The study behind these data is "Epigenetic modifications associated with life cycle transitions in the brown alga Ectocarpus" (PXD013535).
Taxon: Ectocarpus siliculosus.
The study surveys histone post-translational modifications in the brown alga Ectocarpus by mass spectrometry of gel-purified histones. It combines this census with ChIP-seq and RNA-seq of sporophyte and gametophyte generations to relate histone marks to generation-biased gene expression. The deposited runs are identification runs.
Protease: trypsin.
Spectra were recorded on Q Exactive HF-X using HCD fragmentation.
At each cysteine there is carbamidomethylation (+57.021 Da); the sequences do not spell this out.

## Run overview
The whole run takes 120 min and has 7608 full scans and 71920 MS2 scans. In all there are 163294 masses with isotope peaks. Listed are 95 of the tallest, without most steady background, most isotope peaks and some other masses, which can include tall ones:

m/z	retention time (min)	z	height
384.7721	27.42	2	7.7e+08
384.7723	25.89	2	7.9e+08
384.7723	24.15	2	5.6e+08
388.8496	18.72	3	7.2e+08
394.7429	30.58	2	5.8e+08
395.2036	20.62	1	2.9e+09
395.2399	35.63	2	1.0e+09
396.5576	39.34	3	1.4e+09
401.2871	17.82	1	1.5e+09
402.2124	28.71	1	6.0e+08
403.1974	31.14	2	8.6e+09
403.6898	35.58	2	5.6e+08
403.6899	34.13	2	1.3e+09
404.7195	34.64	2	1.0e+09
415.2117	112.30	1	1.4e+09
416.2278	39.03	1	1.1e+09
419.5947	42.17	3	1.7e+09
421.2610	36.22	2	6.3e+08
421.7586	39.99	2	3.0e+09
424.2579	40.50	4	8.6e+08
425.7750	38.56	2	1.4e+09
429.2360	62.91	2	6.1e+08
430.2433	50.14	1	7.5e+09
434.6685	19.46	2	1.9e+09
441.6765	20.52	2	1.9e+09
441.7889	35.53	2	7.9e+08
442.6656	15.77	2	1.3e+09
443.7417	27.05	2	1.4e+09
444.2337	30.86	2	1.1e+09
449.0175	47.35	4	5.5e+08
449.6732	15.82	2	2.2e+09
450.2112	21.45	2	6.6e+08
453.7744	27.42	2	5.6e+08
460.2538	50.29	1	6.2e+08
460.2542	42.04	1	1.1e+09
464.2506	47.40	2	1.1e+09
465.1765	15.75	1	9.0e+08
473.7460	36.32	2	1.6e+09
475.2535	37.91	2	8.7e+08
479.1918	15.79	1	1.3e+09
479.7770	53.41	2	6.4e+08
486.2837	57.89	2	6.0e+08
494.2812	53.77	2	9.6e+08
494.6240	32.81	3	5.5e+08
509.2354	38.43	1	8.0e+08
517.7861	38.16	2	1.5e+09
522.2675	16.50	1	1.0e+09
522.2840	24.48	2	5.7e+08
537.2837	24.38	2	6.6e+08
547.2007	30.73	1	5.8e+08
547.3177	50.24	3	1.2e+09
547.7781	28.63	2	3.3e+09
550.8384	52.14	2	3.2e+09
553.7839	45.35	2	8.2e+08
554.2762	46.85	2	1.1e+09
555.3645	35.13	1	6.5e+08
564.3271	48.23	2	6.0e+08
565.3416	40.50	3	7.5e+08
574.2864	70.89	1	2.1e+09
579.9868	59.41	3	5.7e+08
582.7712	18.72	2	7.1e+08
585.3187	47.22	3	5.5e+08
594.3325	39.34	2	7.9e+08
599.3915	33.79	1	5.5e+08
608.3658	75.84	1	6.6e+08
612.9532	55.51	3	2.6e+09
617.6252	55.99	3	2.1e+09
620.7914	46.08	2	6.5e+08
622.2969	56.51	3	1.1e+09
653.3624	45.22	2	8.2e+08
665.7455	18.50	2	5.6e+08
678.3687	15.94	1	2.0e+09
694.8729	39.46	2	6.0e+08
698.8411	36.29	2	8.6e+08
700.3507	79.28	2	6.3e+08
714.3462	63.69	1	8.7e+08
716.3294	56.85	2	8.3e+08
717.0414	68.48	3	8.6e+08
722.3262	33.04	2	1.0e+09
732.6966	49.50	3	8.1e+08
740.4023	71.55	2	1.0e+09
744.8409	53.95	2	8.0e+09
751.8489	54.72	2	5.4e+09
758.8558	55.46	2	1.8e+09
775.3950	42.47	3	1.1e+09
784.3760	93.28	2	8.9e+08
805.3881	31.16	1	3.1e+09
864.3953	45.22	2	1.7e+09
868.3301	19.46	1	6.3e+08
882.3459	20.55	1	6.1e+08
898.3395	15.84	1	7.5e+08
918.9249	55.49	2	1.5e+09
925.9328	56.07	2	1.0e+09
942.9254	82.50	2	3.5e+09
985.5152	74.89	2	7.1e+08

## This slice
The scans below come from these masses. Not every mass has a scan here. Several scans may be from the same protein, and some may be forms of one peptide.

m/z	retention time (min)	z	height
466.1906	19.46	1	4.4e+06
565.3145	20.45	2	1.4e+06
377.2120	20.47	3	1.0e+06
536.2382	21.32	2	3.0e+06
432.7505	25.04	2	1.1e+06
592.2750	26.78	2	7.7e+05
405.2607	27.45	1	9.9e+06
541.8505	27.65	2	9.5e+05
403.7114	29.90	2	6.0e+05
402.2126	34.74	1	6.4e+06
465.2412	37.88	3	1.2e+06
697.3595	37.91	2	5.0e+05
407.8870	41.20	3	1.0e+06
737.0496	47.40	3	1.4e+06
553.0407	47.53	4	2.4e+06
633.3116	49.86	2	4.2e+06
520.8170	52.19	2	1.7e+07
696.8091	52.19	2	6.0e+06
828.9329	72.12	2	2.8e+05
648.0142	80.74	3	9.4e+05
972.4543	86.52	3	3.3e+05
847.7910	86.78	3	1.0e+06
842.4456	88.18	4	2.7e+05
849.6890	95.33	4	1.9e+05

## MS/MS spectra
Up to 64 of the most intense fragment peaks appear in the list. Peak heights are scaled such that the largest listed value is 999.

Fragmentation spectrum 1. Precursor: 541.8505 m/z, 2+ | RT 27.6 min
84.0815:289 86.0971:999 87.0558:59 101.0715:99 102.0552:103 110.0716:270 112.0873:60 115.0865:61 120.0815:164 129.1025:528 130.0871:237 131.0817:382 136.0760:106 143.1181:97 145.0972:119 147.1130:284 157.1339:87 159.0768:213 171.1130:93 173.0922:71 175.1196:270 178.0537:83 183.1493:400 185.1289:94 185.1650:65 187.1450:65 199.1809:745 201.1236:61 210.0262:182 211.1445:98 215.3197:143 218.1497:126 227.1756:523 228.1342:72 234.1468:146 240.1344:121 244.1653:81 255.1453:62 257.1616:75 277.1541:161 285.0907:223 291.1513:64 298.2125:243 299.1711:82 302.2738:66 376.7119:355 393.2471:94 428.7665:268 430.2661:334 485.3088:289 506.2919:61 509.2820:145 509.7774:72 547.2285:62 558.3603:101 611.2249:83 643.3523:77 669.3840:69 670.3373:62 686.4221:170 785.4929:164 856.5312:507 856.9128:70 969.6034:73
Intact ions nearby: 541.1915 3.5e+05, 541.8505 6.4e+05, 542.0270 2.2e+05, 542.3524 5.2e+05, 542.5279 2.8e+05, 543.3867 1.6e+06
Likeliest peptide: ILAVQKPVSK, very strong
Source protein: Sup35, eukaryotic translation termination factor eRF3 (Sup35, D7G008)
Assigned peaks: y1 (147.1130), y2 (234.1468), y4 (430.2661), y5 (558.3603), y6 (686.4221), y7 (785.4929), y7(2+) (393.2471), y8 (856.5312), y8(2+) (428.7665), y9 (969.6034), y9(2+) (485.3088), b2 (227.1756), b3 (298.2125), y1-H2O (129.1025), y1-NH3 (130.0871), y6-NH3 (669.3840), a2 (199.1809), int. AV-CO (143.1181), int. LA-CO (157.1339), int. AV (171.1130), int. LA (185.1289), int. VQ (228.1342), int. QK (257.1616), int. AVQ (299.1711), imm. K-NH3 (84.0815), imm. L/I (86.0971), imm. Q (101.0715)

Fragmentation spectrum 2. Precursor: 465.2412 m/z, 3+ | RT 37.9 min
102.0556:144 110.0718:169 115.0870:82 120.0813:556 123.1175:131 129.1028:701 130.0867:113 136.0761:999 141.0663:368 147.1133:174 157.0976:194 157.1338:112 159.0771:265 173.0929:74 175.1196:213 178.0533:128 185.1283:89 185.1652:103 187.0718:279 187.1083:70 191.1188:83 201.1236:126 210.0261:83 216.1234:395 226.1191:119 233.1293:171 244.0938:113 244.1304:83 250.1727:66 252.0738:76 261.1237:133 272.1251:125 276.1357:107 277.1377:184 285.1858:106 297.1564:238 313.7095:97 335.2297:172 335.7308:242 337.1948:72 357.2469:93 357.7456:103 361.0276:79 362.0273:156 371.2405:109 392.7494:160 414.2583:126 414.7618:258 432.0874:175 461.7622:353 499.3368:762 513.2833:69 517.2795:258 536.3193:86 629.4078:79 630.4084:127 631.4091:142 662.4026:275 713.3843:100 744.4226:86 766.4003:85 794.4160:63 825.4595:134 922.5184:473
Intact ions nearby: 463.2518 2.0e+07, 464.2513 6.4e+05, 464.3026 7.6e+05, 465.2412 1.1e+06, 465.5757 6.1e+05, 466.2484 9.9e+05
Likeliest peptide: ADGVEPYYPVRK, very strong
Source protein: Uncharacterized protein (Esi_0000_0059, D8LAW4)
Assigned peaks: y1 (147.1133), y4 (499.3368), y4(2+) (250.1727), y5 (662.4026), y6 (825.4595), y7 (922.5184), y7(2+) (461.7622), b2 (187.0718), b3 (244.0938), y1-H2O (129.1028), y1-NH3 (130.0867), y8-H2O(2+) (517.2795), a2 (159.0771), int. DGV (272.1251), imm. E (102.0556), imm. Y (136.0761)

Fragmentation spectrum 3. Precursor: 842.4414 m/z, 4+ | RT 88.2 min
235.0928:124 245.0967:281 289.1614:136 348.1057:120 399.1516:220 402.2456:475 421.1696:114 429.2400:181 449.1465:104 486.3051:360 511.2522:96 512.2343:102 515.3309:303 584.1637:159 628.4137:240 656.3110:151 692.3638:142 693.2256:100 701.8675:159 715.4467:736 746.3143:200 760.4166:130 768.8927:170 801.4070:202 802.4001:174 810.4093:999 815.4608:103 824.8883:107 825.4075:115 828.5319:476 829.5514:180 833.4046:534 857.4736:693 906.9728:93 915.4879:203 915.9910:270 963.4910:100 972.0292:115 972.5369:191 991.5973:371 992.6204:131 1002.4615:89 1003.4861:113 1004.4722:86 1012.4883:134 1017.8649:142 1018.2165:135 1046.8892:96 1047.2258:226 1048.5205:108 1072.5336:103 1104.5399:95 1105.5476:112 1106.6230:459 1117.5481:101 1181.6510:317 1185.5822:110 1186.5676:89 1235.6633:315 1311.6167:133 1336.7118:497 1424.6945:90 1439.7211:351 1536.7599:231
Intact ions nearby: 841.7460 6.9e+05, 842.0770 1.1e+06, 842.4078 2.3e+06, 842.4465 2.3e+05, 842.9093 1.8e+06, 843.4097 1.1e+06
Likeliest peptide: DISPEQREGVEAILNSYGVKPIEQIDPLTR, strong
Source protein: Nitrite/Sulfite reductase ferredoxin-like domain-containing protein (Esi_0346_0011, D7FYK2)
Assigned peaks: y4 (486.3051), y10 (1181.6510), y16(2+) (915.4879), y17(2+) (972.0292), y27(3+) (1017.8649), y28(3+) (1046.8892), b12 (1311.6167), b12(2+) (656.3110), b13 (1424.6945), y16-NH3(2+) (906.9728), y16(2+) iso1 (915.9910), y17(2+) iso1 (972.5369), y28(3+) iso1 (1047.2258)

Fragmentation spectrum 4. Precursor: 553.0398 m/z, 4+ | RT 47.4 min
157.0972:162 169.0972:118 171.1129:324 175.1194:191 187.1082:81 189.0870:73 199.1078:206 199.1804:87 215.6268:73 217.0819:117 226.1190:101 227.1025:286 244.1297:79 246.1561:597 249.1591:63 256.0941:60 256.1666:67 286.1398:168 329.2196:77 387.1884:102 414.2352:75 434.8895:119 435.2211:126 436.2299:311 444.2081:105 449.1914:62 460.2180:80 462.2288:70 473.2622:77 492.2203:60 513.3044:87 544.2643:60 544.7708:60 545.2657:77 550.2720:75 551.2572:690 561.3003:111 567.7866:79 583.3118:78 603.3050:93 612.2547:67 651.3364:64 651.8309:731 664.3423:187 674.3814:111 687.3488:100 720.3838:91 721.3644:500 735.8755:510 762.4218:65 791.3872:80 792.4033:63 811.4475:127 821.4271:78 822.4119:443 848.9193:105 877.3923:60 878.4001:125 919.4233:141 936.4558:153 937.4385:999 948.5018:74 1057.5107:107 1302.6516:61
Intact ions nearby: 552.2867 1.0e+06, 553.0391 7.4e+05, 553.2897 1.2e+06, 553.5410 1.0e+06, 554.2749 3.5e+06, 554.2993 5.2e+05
Likeliest peptide: GVVSGLPEPAPAGEHHLVTDAR, very strong
Source protein: Uncharacterized protein (Esi_0000_0059, D8LAW4)
Assigned peaks: y1 (175.1194), y2 (246.1561), y4 (462.2288), y5 (561.3003), y6 (674.3814), y7 (811.4475), y8 (948.5018), y10(2+) (567.7866), y11(2+) (603.3050), y12 (1302.6516), y12(2+) (651.8309), y12(3+) (434.8895), y13(2+) (687.3488), y14(2+) (735.8755), y16(2+) (848.9193), b2 (157.0972), b3 (256.1666), b6 (513.3044), b18(3+) (583.3118), y15-H2O(2+) (791.3872), int. PAG (226.1190), int. VSG (244.1297), int. VTDA (387.1884), int. PAGEH (492.2203), y12(3+) iso1 (435.2211)

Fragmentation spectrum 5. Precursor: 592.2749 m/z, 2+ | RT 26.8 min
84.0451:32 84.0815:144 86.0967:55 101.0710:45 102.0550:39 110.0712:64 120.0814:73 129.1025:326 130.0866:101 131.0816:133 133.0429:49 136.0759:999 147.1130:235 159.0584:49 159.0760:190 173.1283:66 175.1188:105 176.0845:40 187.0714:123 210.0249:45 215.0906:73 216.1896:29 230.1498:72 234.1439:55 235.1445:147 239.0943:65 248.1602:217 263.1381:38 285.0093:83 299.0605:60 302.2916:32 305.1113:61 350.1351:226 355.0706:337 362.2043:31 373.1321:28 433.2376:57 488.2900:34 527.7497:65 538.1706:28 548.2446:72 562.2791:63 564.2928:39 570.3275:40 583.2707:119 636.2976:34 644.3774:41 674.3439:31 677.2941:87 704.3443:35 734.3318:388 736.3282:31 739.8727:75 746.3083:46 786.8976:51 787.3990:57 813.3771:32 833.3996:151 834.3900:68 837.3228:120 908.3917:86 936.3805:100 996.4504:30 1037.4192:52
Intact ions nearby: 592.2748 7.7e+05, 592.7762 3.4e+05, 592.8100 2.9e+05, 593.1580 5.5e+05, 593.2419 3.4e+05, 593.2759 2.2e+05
Likeliest peptide: ERFDECVTK, very strong
Source protein: Sup35, eukaryotic translation termination factor eRF3 (Sup35, D7G008)
Assigned peaks: y1 (147.1130), y2 (248.1602), y5 (636.2976), y8(2+) (527.7497), b4 (548.2446), b5 (677.2941), b6 (837.3228), b7 (936.3805), b8 (1037.4192), y1-H2O (129.1025), y1-NH3 (130.0866), y2-H2O (230.1498), a1 (102.0550), a7 (908.3917), parent-H2O(2+) (583.2707), imm. E-H2O (84.0451), imm. K-NH3 (84.0815), imm. F (120.0814), imm. C(cam) (133.0429)

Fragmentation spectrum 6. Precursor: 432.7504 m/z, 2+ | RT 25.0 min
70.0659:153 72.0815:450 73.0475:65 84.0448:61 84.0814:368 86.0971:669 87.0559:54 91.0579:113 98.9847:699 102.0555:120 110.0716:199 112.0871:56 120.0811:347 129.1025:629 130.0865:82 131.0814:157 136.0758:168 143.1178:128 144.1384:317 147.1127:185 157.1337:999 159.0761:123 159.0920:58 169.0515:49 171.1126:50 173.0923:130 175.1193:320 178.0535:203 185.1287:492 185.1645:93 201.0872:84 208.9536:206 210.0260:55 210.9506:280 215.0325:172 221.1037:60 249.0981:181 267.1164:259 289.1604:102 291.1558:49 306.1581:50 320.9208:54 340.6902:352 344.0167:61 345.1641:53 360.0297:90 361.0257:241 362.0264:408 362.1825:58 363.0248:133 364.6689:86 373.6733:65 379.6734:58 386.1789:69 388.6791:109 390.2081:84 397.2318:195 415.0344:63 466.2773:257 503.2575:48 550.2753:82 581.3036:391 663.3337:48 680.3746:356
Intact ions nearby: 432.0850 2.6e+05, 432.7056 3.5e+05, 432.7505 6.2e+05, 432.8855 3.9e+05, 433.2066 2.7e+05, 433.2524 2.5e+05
Likeliest peptide: ALVDKYR, moderate
Source protein: Nitrite/Sulfite reductase ferredoxin-like domain-containing protein (Esi_0346_0011, D7FYK2), if the peptide is right
Assigned peaks: y1 (175.1193), y3 (466.2773), y4 (581.3036), y4(2+) (291.1558), y5 (680.3746), y5(2+) (340.6902), y6(2+) (397.2318), b2 (185.1287), a2 (157.1337), imm. V (72.0815), imm. K-NH3 (84.0814), imm. L/I (86.0971), imm. R-NH3 (112.0871), imm. Y (136.0758)

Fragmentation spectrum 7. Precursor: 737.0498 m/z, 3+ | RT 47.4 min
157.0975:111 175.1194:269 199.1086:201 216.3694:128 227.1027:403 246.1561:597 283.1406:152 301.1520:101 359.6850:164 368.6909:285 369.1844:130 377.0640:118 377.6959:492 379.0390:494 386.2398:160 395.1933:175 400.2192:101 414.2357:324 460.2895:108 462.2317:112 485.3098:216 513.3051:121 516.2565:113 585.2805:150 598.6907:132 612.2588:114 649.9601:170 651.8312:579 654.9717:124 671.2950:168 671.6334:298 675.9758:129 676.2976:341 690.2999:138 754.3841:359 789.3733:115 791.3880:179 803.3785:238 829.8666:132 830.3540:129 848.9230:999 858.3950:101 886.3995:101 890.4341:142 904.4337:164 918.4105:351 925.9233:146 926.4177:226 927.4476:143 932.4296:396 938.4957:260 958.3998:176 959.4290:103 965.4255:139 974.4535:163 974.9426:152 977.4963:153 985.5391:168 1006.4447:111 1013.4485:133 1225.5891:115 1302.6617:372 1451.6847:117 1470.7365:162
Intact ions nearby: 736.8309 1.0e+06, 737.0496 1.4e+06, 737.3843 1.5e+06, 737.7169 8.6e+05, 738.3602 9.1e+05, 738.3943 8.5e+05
The same neutral mass as scan 4, at another charge and at about the same time. Recurring here: scan 4's b2, b6, y1, y2, y4, y12, y12(2+) and y16(2+).
Likeliest peptide: GVVSGLPEPAPAGEHHLVTDAR, strong
Source protein: Uncharacterized protein (Esi_0000_0059, D8LAW4)
Assigned peaks: y1 (175.1194), y2 (246.1561), y4 (462.2317), y12 (1302.6617), y12(2+) (651.8312), y14 (1470.7365), y16(2+) (848.9230), y19(2+) (977.4963), b2 (157.0975), b5 (400.2192), b6 (513.3051), y15-H2O(2+) (791.3880), a6 (485.3098), int. PEPA (395.1933)

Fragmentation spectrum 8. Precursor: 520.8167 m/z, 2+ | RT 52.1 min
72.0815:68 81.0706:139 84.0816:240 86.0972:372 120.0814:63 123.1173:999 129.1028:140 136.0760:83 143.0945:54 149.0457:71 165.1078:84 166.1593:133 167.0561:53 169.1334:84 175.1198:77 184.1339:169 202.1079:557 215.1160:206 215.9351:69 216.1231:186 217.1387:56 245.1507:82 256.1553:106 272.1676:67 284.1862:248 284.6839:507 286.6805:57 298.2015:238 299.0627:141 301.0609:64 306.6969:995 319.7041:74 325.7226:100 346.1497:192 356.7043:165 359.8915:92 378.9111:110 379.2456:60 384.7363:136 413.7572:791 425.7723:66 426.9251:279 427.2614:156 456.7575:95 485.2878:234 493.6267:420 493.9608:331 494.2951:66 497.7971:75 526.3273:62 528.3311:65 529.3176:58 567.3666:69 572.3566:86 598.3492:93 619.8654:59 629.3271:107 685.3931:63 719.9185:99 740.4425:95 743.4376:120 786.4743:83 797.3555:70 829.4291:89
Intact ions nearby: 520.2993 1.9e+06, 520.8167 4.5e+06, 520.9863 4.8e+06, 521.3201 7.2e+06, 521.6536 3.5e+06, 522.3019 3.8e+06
Likeliest peptide: no peptide assigned

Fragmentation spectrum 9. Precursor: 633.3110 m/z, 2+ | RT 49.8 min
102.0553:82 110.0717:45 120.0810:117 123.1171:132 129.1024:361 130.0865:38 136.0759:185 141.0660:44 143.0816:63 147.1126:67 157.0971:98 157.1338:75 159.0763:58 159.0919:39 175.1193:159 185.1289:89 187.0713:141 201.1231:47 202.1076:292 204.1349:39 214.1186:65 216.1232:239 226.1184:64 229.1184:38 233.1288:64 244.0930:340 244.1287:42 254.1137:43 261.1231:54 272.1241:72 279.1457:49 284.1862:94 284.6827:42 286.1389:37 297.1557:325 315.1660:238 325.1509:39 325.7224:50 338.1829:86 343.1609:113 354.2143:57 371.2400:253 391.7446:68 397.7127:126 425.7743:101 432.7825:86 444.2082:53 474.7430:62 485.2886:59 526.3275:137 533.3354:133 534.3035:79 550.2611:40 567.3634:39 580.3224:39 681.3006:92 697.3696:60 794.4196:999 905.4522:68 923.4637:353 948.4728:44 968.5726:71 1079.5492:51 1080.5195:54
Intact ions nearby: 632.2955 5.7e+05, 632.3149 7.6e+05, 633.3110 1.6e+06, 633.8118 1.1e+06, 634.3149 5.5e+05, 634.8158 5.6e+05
Against scan 2, this peptide measures about 128.09 Da lighter. Recurring here: scan 2's b2 and b3. Shifted by that mass, divided by the ion's charge: scan 2's y4 to 371.2400 (y3 here), y5 to 534.3035 (y4 here), y6 to 697.3696 (y5 here), y7 to 794.4196 (y6 here), y7(2+) to 397.7127 (y6(2+) here).
Likeliest peptide: ADGVEPYYPVR, very strong
Source protein: Uncharacterized protein (Esi_0000_0059, D8LAW4)
Assigned peaks: y1 (175.1193), y3 (371.2400), y4 (534.3035), y5 (697.3696), y6 (794.4196), y6(2+) (397.7127), y7 (923.4637), y9 (1079.5492), b2 (187.0713), b3 (244.0930), b4 (343.1609), y3-NH3 (354.2143), y7-H2O (905.4522), b4-H2O (325.1509), a2 (159.0763), a4 (315.1660), int. GV-CO (129.1024), int. GV (157.0971), int. VE-CO (201.1231), int. VE (229.1184), int. PY-CO (233.1288), int. PY (261.1231), int. DGV (272.1241), int. GVE (286.1389), imm. E (102.0553), imm. Y (136.0759)

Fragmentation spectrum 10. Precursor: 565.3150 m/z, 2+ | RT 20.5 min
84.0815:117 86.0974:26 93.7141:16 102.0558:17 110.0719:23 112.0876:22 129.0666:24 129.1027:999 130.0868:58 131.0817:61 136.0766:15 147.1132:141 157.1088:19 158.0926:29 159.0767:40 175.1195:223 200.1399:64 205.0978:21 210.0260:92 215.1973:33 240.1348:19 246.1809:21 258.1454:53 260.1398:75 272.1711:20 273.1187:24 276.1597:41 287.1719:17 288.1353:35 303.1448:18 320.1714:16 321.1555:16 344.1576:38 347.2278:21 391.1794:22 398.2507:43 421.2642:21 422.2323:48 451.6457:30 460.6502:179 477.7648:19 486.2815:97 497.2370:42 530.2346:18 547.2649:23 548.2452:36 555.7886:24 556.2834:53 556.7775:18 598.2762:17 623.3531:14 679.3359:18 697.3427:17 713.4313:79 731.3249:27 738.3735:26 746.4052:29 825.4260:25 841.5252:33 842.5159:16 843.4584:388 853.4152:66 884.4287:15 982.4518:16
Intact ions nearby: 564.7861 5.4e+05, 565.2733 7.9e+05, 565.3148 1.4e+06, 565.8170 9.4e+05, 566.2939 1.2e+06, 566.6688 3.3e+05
Likeliest peptide: SAKPGENVTVK, very strong
Source protein: Sup35, eukaryotic translation termination factor eRF3 (Sup35, D7G008)
Assigned peaks: y1 (147.1132), y2 (246.1809), y3 (347.2278), y7 (746.4052), y8 (843.4584), y8(2+) (422.2323), y9(2+) (486.2815), b2 (159.0767), b3 (287.1719), y1-H2O (129.1027), y1-NH3 (130.0868), y9-NH3(2+) (477.7648), a2 (131.0817), int. PGENV (497.2370), imm. K-NH3 (84.0815), imm. E (102.0558)

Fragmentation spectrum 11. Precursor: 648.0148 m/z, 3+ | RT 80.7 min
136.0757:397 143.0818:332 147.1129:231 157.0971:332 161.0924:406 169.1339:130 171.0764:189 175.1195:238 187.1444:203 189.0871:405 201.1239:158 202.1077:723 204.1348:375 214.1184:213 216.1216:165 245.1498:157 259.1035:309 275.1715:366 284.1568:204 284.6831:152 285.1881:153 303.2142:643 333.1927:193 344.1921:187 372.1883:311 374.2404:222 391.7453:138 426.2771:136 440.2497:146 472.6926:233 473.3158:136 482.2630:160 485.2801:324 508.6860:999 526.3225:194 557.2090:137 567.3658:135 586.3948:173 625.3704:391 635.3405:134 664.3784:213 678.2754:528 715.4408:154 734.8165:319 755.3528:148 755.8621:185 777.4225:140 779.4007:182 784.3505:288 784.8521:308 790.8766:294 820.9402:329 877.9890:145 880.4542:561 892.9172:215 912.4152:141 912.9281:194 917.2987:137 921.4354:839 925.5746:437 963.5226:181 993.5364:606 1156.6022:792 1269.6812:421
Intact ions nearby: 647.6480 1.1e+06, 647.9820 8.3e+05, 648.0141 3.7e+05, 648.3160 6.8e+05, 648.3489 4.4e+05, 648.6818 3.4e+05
Likeliest peptide: STLSGNILYLTDFVDKR, very strong
Source protein: Sup35, eukaryotic translation termination factor eRF3 (Sup35, D7G008)
Assigned peaks: y1 (175.1195), y2 (303.2142), y5 (664.3784), y6 (779.4007), y7 (880.4542), y8 (993.5364), y9 (1156.6022), y10 (1269.6812), y10(2+) (635.3405), y13(2+) (777.4225), y14(2+) (820.9402), b2 (189.0871), b2-H2O (171.0764), b3-H2O (284.1568), a2 (161.0924), int. SGN (259.1035), int. LSGN (372.1883), imm. Y (136.0757)

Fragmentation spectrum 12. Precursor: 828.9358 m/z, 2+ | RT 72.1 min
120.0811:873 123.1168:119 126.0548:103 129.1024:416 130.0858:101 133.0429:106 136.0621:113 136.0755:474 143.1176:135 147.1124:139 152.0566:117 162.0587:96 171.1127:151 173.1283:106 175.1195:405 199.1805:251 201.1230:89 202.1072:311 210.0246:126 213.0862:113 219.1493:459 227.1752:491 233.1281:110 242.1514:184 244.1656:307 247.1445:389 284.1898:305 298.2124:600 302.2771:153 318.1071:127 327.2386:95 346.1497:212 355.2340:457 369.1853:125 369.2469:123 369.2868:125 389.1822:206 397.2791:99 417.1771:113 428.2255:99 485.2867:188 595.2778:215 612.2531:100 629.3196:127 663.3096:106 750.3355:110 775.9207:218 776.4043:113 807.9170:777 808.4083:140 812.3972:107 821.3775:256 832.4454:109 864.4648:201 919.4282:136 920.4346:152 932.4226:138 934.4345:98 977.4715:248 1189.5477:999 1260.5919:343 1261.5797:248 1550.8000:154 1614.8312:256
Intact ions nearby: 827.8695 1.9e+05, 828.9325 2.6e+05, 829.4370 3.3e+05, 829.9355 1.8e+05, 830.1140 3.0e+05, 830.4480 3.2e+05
Likeliest peptide: ILAVAPDGVASPFEDR, very strong
Source protein: VDE lipocalin domain-containing protein (VDR, D7FSB2)
Assigned peaks: y1 (175.1195), y5 (663.3096), y6 (750.3355), y7 (821.3775), y8 (920.4346), y9 (977.4715), y11 (1189.5477), y11(2+) (595.2778), y12 (1260.5919), b2 (227.1752), b3 (298.2124), b4 (397.2791), a2 (199.1805), a4 (369.2868), int. AVA (242.1514), int. LAVA (355.2340), imm. F (120.0811)

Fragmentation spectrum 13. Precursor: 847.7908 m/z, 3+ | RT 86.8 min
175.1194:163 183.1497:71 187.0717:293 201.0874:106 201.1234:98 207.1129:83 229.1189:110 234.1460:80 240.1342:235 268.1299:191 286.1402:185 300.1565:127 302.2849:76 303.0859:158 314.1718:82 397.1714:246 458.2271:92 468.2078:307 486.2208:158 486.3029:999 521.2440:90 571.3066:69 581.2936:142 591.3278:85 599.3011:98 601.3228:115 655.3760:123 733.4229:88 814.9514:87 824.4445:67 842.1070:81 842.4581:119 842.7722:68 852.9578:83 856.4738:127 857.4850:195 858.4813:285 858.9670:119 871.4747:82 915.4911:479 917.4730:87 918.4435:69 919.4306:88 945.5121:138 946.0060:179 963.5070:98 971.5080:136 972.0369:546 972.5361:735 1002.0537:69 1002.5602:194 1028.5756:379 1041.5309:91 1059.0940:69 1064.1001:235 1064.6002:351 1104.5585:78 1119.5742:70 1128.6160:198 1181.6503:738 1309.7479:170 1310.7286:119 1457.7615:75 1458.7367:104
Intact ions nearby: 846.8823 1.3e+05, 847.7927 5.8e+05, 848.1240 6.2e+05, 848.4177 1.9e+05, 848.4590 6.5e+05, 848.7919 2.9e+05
Against scan 3, the neutral mass is about 825.39 Da lighter. Shared peaks include that scan's y4, y10, y16(2+) and y17(2+). Shifted by that mass: scan 3's b12 to 486.2208 (b5 here), b13 to 599.3011 (b6 here).
Likeliest peptide: EGVEAILNSYGVKPIEQIDPLTR, very strong
Source protein: Nitrite/Sulfite reductase ferredoxin-like domain-containing protein (Esi_0346_0011, D7FYK2)
Assigned peaks: y1 (175.1194), y4 (486.3029), y5 (601.3228), y8 (971.5080), y10 (1181.6503), y10(2+) (591.3278), y11 (1309.7479), y11(2+) (655.3760), y13(2+) (733.4229), y14(2+) (814.9514), y15(2+) (858.4813), y16(2+) (915.4911), y17(2+) (972.0369), y18(2+) (1028.5756), y19(2+) (1064.1001), y20(2+) (1128.6160), b2 (187.0717), b3 (286.1402), b5 (486.2208), b6 (599.3011), b14 (1457.7615), y17-NH3(2+) (963.5070), b3-H2O (268.1299), b4-H2O (397.1714), b5-H2O (468.2078), b6-H2O (581.2936), a5 (458.2271), a6 (571.3066), parent-NH3(3+) (842.1070), int. EA (201.0874), int. VE-CO (201.1234), int. VE (229.1189), int. VEA (300.1565), int. EAI (314.1718), y17(2+) iso1 (972.5361), y19(2+) iso1 (1064.6002)

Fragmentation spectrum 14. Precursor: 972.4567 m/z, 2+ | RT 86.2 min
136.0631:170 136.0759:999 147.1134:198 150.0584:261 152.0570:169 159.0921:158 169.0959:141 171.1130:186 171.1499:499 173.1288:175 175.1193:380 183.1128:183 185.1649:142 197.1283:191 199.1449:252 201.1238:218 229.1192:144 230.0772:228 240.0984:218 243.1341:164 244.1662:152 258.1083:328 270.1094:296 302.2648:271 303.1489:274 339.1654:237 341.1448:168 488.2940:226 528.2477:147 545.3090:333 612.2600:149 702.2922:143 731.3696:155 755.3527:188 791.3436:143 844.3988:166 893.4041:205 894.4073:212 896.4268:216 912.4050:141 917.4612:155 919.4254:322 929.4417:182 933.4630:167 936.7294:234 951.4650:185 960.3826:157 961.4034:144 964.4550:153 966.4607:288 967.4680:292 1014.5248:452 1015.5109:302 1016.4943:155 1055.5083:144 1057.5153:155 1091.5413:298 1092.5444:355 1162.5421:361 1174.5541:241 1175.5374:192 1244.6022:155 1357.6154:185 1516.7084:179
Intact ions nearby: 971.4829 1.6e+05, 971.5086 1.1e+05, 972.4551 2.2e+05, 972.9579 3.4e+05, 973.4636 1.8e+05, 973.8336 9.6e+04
Likeliest peptide: EQVANDLCPWWGPMIK, strong
Source protein: Sup35, eukaryotic translation termination factor eRF3 (Sup35, D7G008)
Assigned peaks: y1 (147.1134), y4 (488.2940), y5 (545.3090), y7 (917.4612), y8 (1014.5248), y9 (1174.5541), y12 (1516.7084), b2 (258.1083), b2-H2O (240.0984), b3-H2O (339.1654), imm. W (159.0921)

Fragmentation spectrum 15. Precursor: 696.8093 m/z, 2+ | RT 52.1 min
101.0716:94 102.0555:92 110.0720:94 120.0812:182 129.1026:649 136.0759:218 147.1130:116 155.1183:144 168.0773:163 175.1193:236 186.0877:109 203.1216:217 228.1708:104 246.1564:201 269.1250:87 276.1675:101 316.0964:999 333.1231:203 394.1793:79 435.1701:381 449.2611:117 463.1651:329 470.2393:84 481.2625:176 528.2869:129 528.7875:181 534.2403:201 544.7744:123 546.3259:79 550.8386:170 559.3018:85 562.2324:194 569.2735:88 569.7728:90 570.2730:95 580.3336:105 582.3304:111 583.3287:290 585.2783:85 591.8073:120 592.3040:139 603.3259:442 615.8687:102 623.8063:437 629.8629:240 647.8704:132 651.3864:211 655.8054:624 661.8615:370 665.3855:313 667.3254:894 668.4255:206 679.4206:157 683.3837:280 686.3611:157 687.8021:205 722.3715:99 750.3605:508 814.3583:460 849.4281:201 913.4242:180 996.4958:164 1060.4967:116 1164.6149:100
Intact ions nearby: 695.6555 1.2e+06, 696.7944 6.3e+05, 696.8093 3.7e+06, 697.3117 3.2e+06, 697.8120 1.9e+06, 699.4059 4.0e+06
Likeliest peptide: unassigned

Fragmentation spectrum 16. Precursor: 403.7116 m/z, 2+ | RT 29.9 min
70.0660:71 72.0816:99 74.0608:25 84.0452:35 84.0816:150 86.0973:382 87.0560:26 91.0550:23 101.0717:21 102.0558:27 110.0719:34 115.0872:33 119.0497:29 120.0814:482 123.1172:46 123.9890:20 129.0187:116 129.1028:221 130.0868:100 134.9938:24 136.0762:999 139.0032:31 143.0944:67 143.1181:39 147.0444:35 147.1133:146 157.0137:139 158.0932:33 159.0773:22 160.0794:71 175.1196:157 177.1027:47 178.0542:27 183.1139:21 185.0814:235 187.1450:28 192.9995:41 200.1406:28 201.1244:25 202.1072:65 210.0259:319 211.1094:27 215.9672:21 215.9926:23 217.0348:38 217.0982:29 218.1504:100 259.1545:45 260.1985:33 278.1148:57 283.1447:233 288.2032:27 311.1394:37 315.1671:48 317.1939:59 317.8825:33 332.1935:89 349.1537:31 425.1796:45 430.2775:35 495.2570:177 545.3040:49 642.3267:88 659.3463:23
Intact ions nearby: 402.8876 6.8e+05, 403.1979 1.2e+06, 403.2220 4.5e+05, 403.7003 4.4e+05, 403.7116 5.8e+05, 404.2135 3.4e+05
Likeliest peptide: FNDLAAR, very strong
Source protein: VDE lipocalin domain-containing protein (VDR, D7FSB2)
Assigned peaks: y1 (175.1196), y3 (317.1939), y4 (430.2775), y5 (545.3040), y6 (659.3463), y1-NH3 (158.0932), y6-NH3 (642.3267), a3 (349.1537), imm. L/I (86.0973), imm. N (87.0560), imm. F (120.0814)

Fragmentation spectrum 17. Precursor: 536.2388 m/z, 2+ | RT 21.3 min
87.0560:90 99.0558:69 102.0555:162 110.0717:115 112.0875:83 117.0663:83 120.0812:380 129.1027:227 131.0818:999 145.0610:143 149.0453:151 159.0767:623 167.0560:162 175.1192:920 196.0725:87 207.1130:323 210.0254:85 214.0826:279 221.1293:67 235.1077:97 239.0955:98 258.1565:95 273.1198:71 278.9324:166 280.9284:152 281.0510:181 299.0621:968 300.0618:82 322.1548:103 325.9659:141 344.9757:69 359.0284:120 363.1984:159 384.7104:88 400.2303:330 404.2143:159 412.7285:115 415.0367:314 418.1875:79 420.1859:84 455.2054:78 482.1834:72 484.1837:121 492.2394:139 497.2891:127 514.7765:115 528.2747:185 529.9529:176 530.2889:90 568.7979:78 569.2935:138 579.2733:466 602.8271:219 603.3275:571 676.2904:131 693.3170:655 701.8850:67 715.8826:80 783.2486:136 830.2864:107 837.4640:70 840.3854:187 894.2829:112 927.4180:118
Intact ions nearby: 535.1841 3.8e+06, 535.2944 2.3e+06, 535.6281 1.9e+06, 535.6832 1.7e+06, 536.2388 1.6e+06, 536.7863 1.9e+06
Likeliest peptide: GSSFNSETSR, very strong
Source protein: Uncharacterized protein (Esi_0000_0059, D8LAW4)
Assigned peaks: y1 (175.1192), y3 (363.1984), y4 (492.2394), y5 (579.2733), y6 (693.3170), y7 (840.3854), y8 (927.4180), b2 (145.0610), y6-NH3 (676.2904), y8-H2O(2+) (455.2054), b3-H2O (214.0826), a2 (117.0663), imm. N (87.0560), imm. E (102.0555), imm. R-NH3 (112.0875), imm. F (120.0812)

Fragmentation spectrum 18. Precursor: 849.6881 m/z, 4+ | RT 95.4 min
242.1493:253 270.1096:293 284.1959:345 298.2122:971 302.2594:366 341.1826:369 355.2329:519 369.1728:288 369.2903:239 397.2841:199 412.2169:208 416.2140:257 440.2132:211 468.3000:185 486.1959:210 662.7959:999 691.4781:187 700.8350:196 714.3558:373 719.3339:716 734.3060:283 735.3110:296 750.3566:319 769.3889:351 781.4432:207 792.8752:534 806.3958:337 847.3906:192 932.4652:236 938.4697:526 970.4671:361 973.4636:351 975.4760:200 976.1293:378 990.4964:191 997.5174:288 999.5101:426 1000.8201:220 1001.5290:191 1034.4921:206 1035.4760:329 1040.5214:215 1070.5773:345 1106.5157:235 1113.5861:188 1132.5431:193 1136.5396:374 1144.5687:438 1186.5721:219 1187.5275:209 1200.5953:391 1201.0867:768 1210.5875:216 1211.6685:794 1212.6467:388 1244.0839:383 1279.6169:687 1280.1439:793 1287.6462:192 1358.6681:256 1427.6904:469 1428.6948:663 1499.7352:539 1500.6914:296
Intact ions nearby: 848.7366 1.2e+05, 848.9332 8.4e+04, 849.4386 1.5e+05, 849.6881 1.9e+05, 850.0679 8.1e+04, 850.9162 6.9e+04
Likeliest peptide: ILAVAPDGVASPFEDRGTAVPWFEVWDHIAK isolated at M+2, strong
Source protein: VDE lipocalin domain-containing protein (VDR, D7FSB2)
Assigned peaks: y4 (468.3000), y6 (769.3889), y8 (997.5174), y9 (1144.5687), y11 (1427.6904), y11(2+) (714.3558), y20(2+) (1200.5953), y21(2+) (1244.0839), y22(2+) (1279.6169), y26(3+) (976.1293), b3 (298.2122), b4 (397.2841), int. AVA (242.1493), int. LAV (284.1959), int. LAVA (355.2329), int. PDGV (369.1728), int. PDGVA (440.2132), y20(2+) iso1 (1201.0867), y11 iso1 (1428.6948)

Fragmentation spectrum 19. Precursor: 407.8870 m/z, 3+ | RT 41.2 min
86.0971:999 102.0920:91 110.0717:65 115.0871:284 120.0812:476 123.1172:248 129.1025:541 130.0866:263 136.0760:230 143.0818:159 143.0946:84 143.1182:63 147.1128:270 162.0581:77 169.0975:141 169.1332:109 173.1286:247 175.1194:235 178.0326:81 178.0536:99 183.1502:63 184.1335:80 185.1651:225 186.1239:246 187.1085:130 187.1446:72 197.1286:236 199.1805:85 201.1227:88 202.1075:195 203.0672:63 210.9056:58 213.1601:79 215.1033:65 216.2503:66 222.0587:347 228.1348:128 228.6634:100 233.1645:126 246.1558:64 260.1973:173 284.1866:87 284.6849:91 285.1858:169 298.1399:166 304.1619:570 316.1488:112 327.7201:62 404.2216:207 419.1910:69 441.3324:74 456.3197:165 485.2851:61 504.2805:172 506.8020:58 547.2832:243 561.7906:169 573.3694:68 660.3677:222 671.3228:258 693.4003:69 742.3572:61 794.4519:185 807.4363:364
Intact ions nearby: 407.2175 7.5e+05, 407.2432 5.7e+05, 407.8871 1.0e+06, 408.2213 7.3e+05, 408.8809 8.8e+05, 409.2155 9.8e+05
Likeliest peptide: VDSIFIKDER, very strong
Source protein: Sup35, eukaryotic translation termination factor eRF3 (Sup35, D7G008)
Assigned peaks: y1 (175.1194), y2 (304.1619), y3 (419.1910), y4 (547.2832), y5 (660.3677), y6 (807.4363), y6(2+) (404.2216), y8(2+) (504.2805), y9(2+) (561.7906), b2 (215.1033), a2 (187.1085), int. DSI-H2O (298.1399), int. DSI (316.1488), imm. L/I (86.0971), imm. F (120.0812)

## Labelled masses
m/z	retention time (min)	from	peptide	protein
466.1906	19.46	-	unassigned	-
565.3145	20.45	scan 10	SAKPGENVTVK	Sup35
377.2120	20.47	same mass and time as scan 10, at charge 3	SAKPGENVTVK	Sup35
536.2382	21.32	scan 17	GSSFNSETSR	Uncharacterized protein (D8LAW4)
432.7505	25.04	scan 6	ALVDKYR (uncertain)	Nitrite/Sulfite reductase ferredoxin-like domain-containing protein (D7FYK2), if the peptide is right
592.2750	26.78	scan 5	ERFDECVTK	Sup35
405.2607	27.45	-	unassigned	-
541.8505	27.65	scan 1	ILAVQKPVSK	Sup35
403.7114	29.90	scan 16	FNDLAAR	VDR
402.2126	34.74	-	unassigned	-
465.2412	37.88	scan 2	ADGVEPYYPVRK	Uncharacterized protein (D8LAW4)
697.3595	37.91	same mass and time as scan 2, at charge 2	ADGVEPYYPVRK	Uncharacterized protein (D8LAW4)
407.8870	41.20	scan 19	VDSIFIKDER	Sup35
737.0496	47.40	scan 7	GVVSGLPEPAPAGEHHLVTDAR	Uncharacterized protein (D8LAW4)
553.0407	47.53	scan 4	GVVSGLPEPAPAGEHHLVTDAR	Uncharacterized protein (D8LAW4)
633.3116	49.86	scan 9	ADGVEPYYPVR	Uncharacterized protein (D8LAW4)
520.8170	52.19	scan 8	unassigned	-
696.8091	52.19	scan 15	unassigned	-
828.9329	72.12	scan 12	ILAVAPDGVASPFEDR	VDR
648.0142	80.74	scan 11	STLSGNILYLTDFVDKR	Sup35
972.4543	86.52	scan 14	EQVANDLCPWWGPMIK	Sup35
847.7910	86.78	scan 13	EGVEAILNSYGVKPIEQIDPLTR	Nitrite/Sulfite reductase ferredoxin-like domain-containing protein (D7FYK2)
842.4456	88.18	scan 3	DISPEQREGVEAILNSYGVKPIEQIDPLTR	Nitrite/Sulfite reductase ferredoxin-like domain-containing protein (D7FYK2)
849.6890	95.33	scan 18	ILAVAPDGVASPFEDRGTAVPWFEVWDHIAK isolated at M+2	VDR

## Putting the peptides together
- Scans 1, 5, 10, 11, 14 and 19: 6 peptides of Sup35, eukaryotic translation termination factor eRF3 (Sup35, D7G008). These scans cover residues 243-259, 387-395, 427-442, 512-521, 524-534 and 660-669 of its 669 residues.
- Scans 2, 4, 7, 9 and 17: 4 peptides of Uncharacterized protein (Esi_0000_0059, D8LAW4). These scans cover residues 39-50 and 68-99 of its 137 residues.
- Scans 3 and 13: 2 peptides of Nitrite/Sulfite reductase ferredoxin-like domain-containing protein (Esi_0346_0011, D7FYK2). These scans cover residues 29-58 of its 208 residues. Scan 6 may belong here too.
- Scans 12, 16 and 18: 3 peptides of VDE lipocalin domain-containing protein (VDR, D7FSB2). These scans cover residues 30-60 and 92-98 of its 501 residues.